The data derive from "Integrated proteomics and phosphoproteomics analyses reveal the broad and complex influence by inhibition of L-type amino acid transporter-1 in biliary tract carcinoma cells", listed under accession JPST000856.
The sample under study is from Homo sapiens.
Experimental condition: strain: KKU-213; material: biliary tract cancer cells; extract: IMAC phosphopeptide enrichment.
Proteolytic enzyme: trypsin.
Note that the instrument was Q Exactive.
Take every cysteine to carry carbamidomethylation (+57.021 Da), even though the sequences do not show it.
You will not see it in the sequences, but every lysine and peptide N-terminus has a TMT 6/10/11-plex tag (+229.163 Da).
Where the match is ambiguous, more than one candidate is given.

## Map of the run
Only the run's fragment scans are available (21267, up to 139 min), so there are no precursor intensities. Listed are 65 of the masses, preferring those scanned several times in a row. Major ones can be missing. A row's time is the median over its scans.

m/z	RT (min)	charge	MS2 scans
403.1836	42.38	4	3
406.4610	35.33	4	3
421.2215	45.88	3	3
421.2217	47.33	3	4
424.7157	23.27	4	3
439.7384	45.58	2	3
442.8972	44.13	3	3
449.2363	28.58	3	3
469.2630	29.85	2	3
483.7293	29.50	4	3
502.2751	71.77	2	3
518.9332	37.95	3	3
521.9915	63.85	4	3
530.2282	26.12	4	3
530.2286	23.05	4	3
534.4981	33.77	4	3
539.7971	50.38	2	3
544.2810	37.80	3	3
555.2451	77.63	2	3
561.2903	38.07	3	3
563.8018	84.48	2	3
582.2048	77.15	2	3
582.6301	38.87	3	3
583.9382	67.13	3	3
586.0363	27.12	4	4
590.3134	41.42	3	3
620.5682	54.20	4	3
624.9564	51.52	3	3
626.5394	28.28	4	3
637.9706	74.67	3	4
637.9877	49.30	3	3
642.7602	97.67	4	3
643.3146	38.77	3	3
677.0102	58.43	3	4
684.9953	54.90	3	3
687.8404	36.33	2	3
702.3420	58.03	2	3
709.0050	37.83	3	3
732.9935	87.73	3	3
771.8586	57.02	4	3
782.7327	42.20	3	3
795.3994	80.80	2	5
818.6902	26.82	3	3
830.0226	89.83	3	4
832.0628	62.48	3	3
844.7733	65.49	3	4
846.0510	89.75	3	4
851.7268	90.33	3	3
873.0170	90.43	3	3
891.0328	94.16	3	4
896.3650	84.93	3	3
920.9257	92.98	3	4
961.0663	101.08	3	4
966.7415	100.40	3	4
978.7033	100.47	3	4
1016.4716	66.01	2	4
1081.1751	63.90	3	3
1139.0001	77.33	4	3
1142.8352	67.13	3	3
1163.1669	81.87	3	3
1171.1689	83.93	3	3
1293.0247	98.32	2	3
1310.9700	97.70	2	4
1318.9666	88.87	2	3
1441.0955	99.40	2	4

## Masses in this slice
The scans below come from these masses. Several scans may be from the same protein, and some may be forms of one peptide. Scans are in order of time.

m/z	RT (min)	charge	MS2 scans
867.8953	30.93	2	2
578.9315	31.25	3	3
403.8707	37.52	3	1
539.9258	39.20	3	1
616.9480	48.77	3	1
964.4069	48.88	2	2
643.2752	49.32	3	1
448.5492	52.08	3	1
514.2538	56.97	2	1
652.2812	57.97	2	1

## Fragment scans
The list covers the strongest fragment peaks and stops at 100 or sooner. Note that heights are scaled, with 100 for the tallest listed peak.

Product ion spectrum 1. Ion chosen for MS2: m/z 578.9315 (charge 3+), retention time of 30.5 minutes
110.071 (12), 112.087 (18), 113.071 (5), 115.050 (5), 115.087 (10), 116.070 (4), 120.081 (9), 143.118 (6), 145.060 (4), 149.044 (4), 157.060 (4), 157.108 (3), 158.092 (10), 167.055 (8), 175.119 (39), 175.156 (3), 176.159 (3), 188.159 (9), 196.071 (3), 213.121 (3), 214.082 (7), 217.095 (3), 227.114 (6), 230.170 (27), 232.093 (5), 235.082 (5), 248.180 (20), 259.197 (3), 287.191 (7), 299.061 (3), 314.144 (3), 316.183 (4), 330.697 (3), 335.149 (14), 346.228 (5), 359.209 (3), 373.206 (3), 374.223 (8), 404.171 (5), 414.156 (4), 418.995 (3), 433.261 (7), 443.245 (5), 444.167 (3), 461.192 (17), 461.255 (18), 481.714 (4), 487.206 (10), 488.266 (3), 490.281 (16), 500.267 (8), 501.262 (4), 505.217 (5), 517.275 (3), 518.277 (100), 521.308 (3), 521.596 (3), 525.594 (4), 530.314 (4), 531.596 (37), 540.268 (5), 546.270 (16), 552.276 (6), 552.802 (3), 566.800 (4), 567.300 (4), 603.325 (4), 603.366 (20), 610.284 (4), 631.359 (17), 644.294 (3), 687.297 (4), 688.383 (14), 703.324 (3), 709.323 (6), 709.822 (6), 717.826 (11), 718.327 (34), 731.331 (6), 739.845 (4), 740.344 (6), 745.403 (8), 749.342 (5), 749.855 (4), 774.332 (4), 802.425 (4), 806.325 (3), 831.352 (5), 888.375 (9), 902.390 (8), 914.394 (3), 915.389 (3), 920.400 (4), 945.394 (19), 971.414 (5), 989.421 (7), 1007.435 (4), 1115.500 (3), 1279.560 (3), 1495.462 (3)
Call: GSSGLGGGSSRTS(ph)CR
Assignment confidence: 0.80
Other contenders: GSSGLGGGSSRT(ph)SCR 0.15
Ion assignments (first sequence):
112.087: immonium R-NH3
157.108: y1-H2O
158.092: y1-NH3
175.119: y1
214.082: int SSG-H2O
230.170: cleaved tag
232.093: int SSG
259.197: a1
287.191: b1
335.149: y2
346.228: a2
374.223: b2
404.171: y3-H3PO4
433.261: a3
443.245: b3-H2O
461.255: b3
490.281: a4
500.267: b4-H2O
505.217: y4-H3PO4
518.277: b4
546.270: prec-H3PO4^3
566.800: b11^2
567.300: b11^2 isotope
603.366: a5
631.359: b5
688.383: b6
745.403: b7
802.425: b8

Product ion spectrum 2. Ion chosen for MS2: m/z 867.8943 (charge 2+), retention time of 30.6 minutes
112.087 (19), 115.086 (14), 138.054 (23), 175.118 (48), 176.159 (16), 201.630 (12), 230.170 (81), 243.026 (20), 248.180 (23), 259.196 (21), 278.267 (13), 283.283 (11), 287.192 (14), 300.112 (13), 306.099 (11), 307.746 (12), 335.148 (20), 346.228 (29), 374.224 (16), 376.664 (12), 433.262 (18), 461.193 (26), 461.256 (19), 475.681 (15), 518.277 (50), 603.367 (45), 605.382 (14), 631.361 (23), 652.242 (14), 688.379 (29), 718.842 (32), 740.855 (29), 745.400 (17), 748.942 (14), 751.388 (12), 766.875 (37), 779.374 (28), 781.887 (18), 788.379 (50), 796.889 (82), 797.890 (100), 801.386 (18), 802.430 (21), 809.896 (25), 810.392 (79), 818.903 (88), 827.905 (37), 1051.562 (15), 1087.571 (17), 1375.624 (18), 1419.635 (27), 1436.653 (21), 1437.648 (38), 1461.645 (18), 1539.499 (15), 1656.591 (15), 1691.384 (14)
Call: GSSGLGGGSSRTS(ph)CR
Assignment confidence: 0.45
Other contenders: GSSGLGGGSS(ph)RTSCR 0.20; GSSGLGGGSSRT(ph)SCR 0.15; GSSGLGGGS(ph)SRTSCR 0.15
Ion assignments (first sequence):
112.087: immonium R-NH3
175.118: y1
230.170: cleaved tag
259.196: a1
287.192: b1
335.148: y2
346.228: a2
374.224: b2
433.262: a3
461.256: b3
518.277: b4
603.367: a5
631.361: b5
688.379: b6
745.400: b7
802.430: b8
818.903: prec-H3PO4^2

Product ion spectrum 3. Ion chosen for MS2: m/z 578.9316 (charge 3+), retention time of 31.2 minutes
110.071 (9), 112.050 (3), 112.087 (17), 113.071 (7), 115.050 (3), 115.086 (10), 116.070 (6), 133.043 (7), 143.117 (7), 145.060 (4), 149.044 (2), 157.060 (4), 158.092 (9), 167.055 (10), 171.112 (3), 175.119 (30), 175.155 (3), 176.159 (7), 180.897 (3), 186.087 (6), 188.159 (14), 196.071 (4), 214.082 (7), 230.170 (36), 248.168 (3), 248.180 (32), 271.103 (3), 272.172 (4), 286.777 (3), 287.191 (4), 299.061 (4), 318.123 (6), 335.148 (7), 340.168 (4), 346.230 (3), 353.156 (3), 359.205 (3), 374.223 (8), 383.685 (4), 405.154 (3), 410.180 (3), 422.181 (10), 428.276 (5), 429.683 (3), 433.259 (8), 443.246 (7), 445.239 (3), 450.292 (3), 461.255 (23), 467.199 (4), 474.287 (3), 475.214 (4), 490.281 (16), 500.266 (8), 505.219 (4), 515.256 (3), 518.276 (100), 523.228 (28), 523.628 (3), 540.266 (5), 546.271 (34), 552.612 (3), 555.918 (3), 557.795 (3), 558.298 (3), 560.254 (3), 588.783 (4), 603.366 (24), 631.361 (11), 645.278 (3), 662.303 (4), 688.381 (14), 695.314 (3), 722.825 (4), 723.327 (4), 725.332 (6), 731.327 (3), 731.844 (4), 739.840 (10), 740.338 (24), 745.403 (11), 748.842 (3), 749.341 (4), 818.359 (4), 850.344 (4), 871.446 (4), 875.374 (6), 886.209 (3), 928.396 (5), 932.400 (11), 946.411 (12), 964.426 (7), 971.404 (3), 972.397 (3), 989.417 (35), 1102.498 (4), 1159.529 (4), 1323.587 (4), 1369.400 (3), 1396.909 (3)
Call: GSSGLGGGS(ph)SRTSCR
Assignment confidence: 0.95
Other contenders: GSSGLGGGSS(ph)RTSCR 0.05
Ion assignments (first sequence):
112.087: immonium R-NH3
115.050: int GG
133.043: immonium C(cam)
143.117: int GL-CO
145.060: int SG
158.092: y1-NH3
171.112: int GL
175.119: y1
230.170: cleaved tag
287.191: b1
318.123: y2-NH3
335.148: y2
340.168: y5^2
346.230: a2
374.223: b2
383.685: y6^2
405.154: y3-NH3
422.181: y3
433.259: a3
443.246: b3-H2O
461.255: b3
475.214: y9-H3PO4^2
490.281: a4
500.266: b4-H2O
505.219: y4-H2O
518.276: b4
523.228: y4
546.271: prec-H3PO4^3
557.795: b11-H3PO4^2
558.298: b11-H3PO4^2 isotope
588.783: y12-H3PO4^2
603.366: a5
631.361: b5
662.303: y5-NH3
688.381: b6
731.844: b14-H3PO4^2
745.403: b7
749.341: y6-NH3
871.446: b9-H3PO4

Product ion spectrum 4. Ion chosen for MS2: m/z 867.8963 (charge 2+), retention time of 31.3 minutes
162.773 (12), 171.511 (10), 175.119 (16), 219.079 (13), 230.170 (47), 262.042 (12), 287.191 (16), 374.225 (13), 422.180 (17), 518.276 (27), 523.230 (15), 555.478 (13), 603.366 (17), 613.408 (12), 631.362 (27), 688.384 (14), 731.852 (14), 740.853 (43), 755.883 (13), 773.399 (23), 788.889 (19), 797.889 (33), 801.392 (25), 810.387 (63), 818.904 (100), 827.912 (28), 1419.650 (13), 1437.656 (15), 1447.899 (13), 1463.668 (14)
Call: GSSGLGGGS(ph)SRTSCR
Assignment confidence: 0.45
Other contenders: GSSGLGGGSS(ph)RTSCR 0.40; GSSGLGGGSSRT(ph)SCR 0.10
Ion assignments (first sequence):
175.119: y1
230.170: cleaved tag
287.191: b1
374.225: b2
422.180: y3
518.276: b4
523.230: y4
603.366: a5
631.362: b5
688.384: b6
731.852: b14-H3PO4^2
818.904: prec-H3PO4^2

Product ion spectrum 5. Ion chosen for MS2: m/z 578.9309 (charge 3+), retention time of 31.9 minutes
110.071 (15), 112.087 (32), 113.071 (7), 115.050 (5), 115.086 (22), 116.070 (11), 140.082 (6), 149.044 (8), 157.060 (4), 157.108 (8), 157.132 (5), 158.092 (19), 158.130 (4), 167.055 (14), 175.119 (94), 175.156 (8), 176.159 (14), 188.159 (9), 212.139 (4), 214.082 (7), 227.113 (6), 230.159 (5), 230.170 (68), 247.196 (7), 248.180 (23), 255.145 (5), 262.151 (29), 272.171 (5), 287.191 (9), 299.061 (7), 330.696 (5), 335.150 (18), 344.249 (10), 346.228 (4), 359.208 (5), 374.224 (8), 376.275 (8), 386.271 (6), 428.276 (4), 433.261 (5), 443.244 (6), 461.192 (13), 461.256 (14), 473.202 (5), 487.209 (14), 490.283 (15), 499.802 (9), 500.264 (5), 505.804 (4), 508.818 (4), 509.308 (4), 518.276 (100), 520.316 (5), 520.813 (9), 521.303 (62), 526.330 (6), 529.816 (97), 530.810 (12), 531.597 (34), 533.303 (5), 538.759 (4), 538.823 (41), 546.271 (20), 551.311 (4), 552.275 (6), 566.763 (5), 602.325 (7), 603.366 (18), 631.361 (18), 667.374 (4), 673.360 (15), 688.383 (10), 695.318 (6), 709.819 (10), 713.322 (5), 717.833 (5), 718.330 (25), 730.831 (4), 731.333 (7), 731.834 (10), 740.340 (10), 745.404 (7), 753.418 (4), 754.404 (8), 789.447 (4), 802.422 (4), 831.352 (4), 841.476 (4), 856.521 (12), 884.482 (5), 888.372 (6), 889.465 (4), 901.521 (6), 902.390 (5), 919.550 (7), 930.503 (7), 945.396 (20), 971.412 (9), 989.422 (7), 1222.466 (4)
Call: GSSGLGGGSSRTS(ph)CR
Assignment confidence: 0.40
Other contenders: GSSGLGGGSSRT(ph)SCR 0.30; GSSGLGGGSS(ph)RTSCR 0.20; GSSGLGGGS(ph)SRTSCR 0.10
Ion assignments (first sequence):
112.087: immonium R-NH3
157.108: y1-H2O
158.092: y1-NH3
175.119: y1
230.170: cleaved tag
287.191: b1
335.150: y2
346.228: a2
374.224: b2
433.261: a3
443.244: b3-H2O
461.256: b3
490.283: a4
500.264: b4-H2O
518.276: b4
546.271: prec-H3PO4^3
603.366: a5
631.361: b5
688.383: b6
745.404: b7
802.422: b8
889.465: b9

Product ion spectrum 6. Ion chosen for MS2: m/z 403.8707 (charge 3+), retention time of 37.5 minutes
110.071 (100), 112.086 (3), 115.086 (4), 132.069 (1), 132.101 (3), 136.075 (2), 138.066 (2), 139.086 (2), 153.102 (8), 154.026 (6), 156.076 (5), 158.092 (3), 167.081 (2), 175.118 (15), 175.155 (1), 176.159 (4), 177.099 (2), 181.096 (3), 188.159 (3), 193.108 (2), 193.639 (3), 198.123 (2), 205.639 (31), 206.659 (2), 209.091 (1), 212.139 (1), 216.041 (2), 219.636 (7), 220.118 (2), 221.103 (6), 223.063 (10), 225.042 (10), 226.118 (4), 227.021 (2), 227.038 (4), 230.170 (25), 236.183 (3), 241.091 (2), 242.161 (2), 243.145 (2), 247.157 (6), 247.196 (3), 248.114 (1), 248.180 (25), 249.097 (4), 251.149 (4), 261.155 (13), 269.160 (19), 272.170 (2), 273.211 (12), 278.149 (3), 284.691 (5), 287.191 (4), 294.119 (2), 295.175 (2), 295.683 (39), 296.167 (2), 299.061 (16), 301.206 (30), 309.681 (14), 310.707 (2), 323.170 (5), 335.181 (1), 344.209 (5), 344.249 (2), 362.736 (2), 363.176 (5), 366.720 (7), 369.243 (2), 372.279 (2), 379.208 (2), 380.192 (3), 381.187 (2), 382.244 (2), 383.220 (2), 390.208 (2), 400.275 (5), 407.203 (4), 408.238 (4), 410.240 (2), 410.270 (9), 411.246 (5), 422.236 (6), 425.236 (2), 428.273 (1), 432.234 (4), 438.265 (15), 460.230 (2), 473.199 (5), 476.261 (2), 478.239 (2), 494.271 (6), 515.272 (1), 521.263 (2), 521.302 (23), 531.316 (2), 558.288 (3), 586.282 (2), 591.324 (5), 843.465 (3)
Call: GFSPS(ph)HLR
Assignment confidence: 0.75
Other contenders: none
Ion assignments:
110.071: immonium H
112.086: immonium R-NH3
158.092: y1-NH3
175.118: y1
230.170: cleaved tag
287.191: b1
296.167: y5-H3PO4^2
408.238: y3-NH3
521.302: b3

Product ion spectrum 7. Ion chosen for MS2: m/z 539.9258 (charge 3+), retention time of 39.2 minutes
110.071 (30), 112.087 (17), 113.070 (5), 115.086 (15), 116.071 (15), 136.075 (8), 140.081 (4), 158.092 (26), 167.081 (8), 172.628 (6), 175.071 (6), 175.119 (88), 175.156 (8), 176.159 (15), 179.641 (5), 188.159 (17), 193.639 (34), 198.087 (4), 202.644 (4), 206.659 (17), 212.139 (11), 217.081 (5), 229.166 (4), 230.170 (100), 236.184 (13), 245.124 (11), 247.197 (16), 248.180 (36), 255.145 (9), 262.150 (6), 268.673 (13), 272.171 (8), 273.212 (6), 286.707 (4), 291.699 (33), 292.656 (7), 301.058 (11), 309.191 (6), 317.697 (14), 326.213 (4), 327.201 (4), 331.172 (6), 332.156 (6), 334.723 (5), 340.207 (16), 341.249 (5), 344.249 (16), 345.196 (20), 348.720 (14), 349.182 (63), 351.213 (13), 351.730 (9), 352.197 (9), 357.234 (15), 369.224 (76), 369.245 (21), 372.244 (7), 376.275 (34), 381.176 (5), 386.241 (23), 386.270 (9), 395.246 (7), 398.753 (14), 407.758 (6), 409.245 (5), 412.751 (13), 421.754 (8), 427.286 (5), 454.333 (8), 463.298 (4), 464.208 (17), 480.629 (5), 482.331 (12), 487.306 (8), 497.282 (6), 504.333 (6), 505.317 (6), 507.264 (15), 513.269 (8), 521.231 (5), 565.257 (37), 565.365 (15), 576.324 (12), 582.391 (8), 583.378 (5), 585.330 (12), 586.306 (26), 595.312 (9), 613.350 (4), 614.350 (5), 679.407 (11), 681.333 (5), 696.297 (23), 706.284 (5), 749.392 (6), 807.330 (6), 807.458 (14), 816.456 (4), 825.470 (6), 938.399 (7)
Call: RIT(ph)NQMTDSSR
Assignment confidence: 0.99
Other contenders: none
Ion assignments:
112.087: immonium R-NH3
158.092: y1-NH3
175.119: y1
193.639: b1^2
230.170: cleaved tag
245.124: y2-NH3
262.150: y2
291.699: b3-H3PO4^2
331.172: y3-H2O
332.156: y3-NH3
348.720: b4-H3PO4^2
349.182: y3
386.270: b1
412.751: b5-H3PO4^2
464.208: y4
482.331: b2-NH3
507.264: prec-H3PO4^3
565.257: y5
582.391: b3-H3PO4
586.306: b8-H3PO4^2
696.297: y6
807.330: y7-NH3
938.399: y8

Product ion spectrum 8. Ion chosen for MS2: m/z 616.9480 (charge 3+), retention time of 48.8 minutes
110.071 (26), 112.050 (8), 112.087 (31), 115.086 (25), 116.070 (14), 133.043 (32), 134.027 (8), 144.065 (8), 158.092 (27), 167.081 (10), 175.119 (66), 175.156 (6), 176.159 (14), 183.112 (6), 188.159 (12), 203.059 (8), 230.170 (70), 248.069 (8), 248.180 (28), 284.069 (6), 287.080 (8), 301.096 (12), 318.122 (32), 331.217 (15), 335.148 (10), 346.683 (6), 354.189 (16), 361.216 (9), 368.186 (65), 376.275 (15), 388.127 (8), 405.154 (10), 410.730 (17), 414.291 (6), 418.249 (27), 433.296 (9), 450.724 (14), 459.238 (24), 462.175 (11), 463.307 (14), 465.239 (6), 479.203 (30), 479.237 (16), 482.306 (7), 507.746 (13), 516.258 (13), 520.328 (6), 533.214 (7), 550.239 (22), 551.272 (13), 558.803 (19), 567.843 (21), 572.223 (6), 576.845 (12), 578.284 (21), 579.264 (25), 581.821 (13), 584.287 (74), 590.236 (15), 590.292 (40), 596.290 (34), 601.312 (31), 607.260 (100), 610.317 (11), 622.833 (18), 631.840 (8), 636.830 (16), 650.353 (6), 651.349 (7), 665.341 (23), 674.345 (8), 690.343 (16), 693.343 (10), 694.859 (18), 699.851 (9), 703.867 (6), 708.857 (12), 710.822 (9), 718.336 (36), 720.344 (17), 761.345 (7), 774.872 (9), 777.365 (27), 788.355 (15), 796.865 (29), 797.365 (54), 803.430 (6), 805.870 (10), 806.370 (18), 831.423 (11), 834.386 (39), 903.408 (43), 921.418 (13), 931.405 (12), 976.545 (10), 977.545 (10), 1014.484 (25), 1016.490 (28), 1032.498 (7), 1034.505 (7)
Call: TSCRLS(ph)GGLGAGSCR via the M+1 peak
Assignment confidence: 0.85
Other contenders: TS(ph)CRLSGGLGAGSCR via the M+1 peak 0.15
Ion assignments (first sequence):
112.087: immonium R-NH3
133.043: immonium C(cam)
158.092: y1-NH3
175.119: y1
230.170: cleaved tag
318.122: y2-NH3
331.217: b1
335.148: y2
405.154: y3-NH3
418.249: b2
462.175: y4-NH3
479.203: y4
533.214: y5-NH3
550.239: y5
578.284: b3
590.236: y6-NH3
607.260: y6
720.344: y7
777.365: y8
834.386: y9
903.408: y10-H3PO4
1016.490: y11-H3PO4

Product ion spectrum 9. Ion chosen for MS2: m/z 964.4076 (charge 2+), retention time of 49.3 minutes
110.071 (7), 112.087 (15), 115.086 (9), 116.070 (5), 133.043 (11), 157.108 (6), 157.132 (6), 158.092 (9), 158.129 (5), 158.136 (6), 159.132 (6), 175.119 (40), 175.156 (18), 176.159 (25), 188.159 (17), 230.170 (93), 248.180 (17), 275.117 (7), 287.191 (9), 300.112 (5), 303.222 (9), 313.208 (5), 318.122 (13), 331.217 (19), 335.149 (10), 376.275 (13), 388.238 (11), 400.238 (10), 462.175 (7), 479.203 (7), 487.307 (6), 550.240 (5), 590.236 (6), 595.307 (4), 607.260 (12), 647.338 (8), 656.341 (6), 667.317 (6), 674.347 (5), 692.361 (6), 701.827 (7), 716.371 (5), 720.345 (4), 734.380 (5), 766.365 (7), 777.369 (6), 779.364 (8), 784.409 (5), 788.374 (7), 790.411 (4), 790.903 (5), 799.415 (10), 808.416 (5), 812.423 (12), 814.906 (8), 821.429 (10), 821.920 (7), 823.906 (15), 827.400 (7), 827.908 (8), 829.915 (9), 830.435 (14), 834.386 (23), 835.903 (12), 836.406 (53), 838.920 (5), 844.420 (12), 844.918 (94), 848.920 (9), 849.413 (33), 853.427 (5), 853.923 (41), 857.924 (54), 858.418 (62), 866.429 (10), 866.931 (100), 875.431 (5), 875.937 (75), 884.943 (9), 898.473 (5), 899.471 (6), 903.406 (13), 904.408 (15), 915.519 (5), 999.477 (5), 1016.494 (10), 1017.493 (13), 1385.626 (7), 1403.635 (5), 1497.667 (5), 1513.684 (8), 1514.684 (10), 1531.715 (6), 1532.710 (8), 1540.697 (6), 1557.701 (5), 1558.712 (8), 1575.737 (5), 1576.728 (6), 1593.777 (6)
Call: TS(ph)CRLS(ph)GGLGAGSCR
Assignment confidence: 0.85
Other contenders: none
Ion assignments:
112.087: immonium R-NH3
133.043: immonium C(cam)
157.108: y1-H2O
158.092: y1-NH3
175.119: y1
230.170: cleaved tag
303.222: a1
318.122: y2-NH3
331.217: b1
335.149: y2
400.238: b2-H3PO4
462.175: y4-NH3
479.203: y4
550.240: y5
590.236: y6-NH3
607.260: y6
716.371: b4-H3PO4
720.345: y7
777.369: y8
834.386: y9
903.406: y10-H3PO4
1016.494: y11-H3PO4

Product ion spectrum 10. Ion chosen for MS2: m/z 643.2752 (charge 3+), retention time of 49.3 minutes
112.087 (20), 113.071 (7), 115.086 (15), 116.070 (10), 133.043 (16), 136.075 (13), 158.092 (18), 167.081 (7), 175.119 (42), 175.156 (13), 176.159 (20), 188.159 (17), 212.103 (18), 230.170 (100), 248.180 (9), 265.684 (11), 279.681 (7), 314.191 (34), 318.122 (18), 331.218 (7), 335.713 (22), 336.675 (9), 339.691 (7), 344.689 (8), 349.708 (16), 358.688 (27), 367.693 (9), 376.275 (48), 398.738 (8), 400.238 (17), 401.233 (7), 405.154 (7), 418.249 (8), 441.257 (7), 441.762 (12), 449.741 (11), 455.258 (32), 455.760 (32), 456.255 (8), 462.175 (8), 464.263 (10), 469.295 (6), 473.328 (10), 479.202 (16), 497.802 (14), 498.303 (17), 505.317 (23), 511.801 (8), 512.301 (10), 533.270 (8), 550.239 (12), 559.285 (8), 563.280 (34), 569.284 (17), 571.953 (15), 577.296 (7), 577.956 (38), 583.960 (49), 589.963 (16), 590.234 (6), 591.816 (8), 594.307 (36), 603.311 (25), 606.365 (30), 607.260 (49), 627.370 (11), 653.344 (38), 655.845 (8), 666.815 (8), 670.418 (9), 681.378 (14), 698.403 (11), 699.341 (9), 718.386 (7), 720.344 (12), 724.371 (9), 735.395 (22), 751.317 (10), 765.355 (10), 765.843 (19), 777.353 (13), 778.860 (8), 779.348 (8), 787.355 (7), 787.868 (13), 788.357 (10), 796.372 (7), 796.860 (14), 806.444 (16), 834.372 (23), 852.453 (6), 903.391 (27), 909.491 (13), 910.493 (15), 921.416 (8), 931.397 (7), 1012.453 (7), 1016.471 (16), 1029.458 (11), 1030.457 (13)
The same neutral mass as scan 9, at another charge and at about the same time. Recurring here: scan 9's b1, y1, y4, y5, y6 and y7.
Call: TS(ph)CRLS(ph)GGLGAGSCR
Assignment confidence: 0.98
Other contenders: none
Ion assignments:
112.087: immonium R-NH3
133.043: immonium C(cam)
158.092: y1-NH3
175.119: y1
230.170: cleaved tag
318.122: y2-NH3
331.218: b1
358.688: b4-H3PO4^2
400.238: b2-H3PO4
405.154: y3-NH3
462.175: y4-NH3
479.202: y4
550.239: y5
590.234: y6-NH3
607.260: y6
666.815: y13-H3PO4^2
720.344: y7

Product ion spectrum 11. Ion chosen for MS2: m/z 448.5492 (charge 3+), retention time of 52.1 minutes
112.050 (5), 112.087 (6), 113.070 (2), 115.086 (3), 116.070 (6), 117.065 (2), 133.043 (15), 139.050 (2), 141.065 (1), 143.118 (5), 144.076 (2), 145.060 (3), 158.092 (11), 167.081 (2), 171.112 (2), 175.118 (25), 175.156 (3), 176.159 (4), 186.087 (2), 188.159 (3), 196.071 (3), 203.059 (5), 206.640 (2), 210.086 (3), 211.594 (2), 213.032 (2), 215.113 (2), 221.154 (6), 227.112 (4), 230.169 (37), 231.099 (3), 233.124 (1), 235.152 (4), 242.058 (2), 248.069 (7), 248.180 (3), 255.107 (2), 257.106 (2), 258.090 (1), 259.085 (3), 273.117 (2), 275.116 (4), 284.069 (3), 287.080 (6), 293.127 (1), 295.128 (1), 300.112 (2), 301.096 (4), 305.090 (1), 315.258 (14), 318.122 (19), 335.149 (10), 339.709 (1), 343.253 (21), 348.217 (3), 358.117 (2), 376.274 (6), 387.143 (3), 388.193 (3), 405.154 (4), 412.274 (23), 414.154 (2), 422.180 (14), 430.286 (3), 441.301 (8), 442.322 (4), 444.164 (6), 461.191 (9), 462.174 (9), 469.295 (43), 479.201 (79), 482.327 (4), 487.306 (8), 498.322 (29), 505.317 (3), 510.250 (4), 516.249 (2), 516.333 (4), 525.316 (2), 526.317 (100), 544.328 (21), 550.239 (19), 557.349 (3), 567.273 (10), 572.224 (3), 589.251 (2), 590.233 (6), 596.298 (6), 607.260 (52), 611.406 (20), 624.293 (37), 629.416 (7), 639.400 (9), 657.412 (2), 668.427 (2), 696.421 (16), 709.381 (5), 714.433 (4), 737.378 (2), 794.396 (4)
Relative to scan 9, this peptide measures about 584.17 Da lighter. Shared peaks include that scan's y1, y2, y4, y5 and y6.
Call: LS(ph)GGLGAGSCR
Assignment confidence: 0.99
Other contenders: none
Ion assignments:
112.087: immonium R-NH3
117.065: int GS-CO
133.043: immonium C(cam)
143.118: int GL-CO
145.060: int GS
158.092: y1-NH3
171.112: int GL
175.118: y1
186.087: int GAG
211.594: y3^2
230.169: cleaved tag
231.099: y4-H2O^2
248.069: int SC
273.117: int GAGS
287.080: int GSC-H2O
295.128: y6-H2O^2
305.090: int GSC
315.258: a1
318.122: y2-NH3
335.149: y2
343.253: b1
405.154: y3-NH3
412.274: b2-H3PO4
422.180: y3
461.191: y4-H2O
462.174: y4-NH3
469.295: b3-H3PO4
479.201: y4
510.250: b2
526.317: b4-H3PO4
550.239: y5
567.273: b3
589.251: y6-H2O
590.233: y6-NH3
596.298: a4
607.260: y6
624.293: b4
639.400: b5-H3PO4
696.421: b6-H3PO4
709.381: a5
737.378: b5
794.396: b6

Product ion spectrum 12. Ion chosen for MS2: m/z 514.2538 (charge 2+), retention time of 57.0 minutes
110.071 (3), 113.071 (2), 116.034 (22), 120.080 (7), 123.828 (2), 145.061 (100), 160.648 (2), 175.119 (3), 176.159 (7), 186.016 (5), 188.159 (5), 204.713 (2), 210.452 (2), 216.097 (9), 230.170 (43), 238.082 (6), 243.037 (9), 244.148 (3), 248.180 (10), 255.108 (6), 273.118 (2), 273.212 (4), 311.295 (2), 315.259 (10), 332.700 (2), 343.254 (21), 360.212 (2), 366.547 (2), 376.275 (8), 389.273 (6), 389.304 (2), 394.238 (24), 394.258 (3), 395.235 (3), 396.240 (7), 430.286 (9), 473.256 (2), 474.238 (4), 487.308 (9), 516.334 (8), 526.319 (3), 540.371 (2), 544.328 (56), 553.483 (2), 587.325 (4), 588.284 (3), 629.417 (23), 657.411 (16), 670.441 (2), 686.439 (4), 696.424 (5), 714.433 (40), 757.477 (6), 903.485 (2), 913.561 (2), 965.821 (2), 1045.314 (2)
Call: LSGGLGAGS(ph)
Assignment confidence: 0.99
Other contenders: none
Ion assignments:
145.061: y2-H3PO4
186.016: y1
216.097: y3-H3PO4
230.170: cleaved tag
243.037: y2
273.118: y4-H3PO4
315.259: a1
343.254: b1
430.286: b2
487.308: b3
516.334: a4
526.319: b4-H2O
544.328: b4
629.417: a5
657.411: b5
686.439: a6
696.424: b6-H2O
714.433: b6

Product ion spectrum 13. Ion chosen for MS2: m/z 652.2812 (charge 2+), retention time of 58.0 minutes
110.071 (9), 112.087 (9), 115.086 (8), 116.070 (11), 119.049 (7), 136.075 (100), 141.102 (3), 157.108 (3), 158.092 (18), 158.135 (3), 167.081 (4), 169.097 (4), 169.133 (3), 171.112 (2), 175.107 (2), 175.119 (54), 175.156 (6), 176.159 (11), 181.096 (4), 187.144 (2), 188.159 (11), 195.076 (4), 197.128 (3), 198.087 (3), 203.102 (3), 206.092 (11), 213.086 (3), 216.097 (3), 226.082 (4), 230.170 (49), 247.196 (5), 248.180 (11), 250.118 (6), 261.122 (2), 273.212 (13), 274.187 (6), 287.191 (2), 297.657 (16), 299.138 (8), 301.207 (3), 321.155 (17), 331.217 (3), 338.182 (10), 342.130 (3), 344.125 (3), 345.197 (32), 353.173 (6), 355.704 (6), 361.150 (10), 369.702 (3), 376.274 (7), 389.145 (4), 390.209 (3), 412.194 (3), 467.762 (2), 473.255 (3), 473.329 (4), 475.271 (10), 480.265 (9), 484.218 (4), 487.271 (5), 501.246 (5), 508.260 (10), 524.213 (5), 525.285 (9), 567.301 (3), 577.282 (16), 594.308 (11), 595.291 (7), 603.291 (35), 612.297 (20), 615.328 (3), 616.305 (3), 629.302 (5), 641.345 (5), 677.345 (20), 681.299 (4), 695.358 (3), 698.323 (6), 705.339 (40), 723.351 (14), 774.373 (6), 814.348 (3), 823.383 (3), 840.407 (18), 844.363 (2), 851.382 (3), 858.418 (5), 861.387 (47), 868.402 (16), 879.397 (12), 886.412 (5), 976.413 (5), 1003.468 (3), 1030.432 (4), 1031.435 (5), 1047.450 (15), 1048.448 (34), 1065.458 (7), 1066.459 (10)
Call: DYS(ph)QYYR
Assignment confidence: 0.99
Other contenders: none
Ion assignments:
112.087: immonium R-NH3
136.075: immonium Y
157.108: y1-H2O
158.092: y1-NH3
175.119: y1
230.170: cleaved tag
321.155: y2-NH3
338.182: y2
345.197: b1
480.265: a2
484.218: y3-NH3
501.246: y3
508.260: b2
577.282: b3-H3PO4
603.291: prec-H3PO4^2
629.302: y4
698.323: y5-H3PO4
705.339: b4-H3PO4
861.387: y6-H3PO4
868.402: b5-H3PO4

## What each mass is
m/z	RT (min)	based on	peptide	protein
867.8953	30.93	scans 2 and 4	GSSGLGGGS(ph)SRTSCR (site uncertain)	KRT17 (or a close relative), a contaminant
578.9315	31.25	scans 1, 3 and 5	GSSGLGGGS(ph)SRTSCR (site uncertain)	KRT17 (or a close relative), a contaminant
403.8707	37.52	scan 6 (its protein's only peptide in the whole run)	GFSPS(ph)HLR (uncertain)	NOD1, if the peptide is right (rests on one peptide)
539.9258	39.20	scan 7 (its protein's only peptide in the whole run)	RIT(ph)NQMTDSSR	DAAM1 (rests on one peptide)
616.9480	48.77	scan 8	TSCRLS(ph)GGLGAGSCR via the M+1 peak (site uncertain)	KRT17 (or a close relative), a contaminant
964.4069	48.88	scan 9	TS(ph)CRLS(ph)GGLGAGSCR	KRT17 (or a close relative), a contaminant
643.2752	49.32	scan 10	TS(ph)CRLS(ph)GGLGAGSCR	KRT17 (or a close relative), a contaminant
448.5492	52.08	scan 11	LS(ph)GGLGAGSCR	KRT17 (or a close relative), a contaminant
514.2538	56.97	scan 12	LSGGLGAGS(ph)	KRT17 (or a close relative), a contaminant
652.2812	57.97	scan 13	DYS(ph)QYYR	KRT17 (or a close relative), a contaminant

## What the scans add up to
- Scans 1, 2, 3, 4, 5, 8, 9, 10, 11, 12 and 13: 5 peptides of Keratin, type I cytoskeletal 17 (KRT17, Q04695), a common contaminant. These scans cover residues 16-41 and 130-136 of its 432 residues.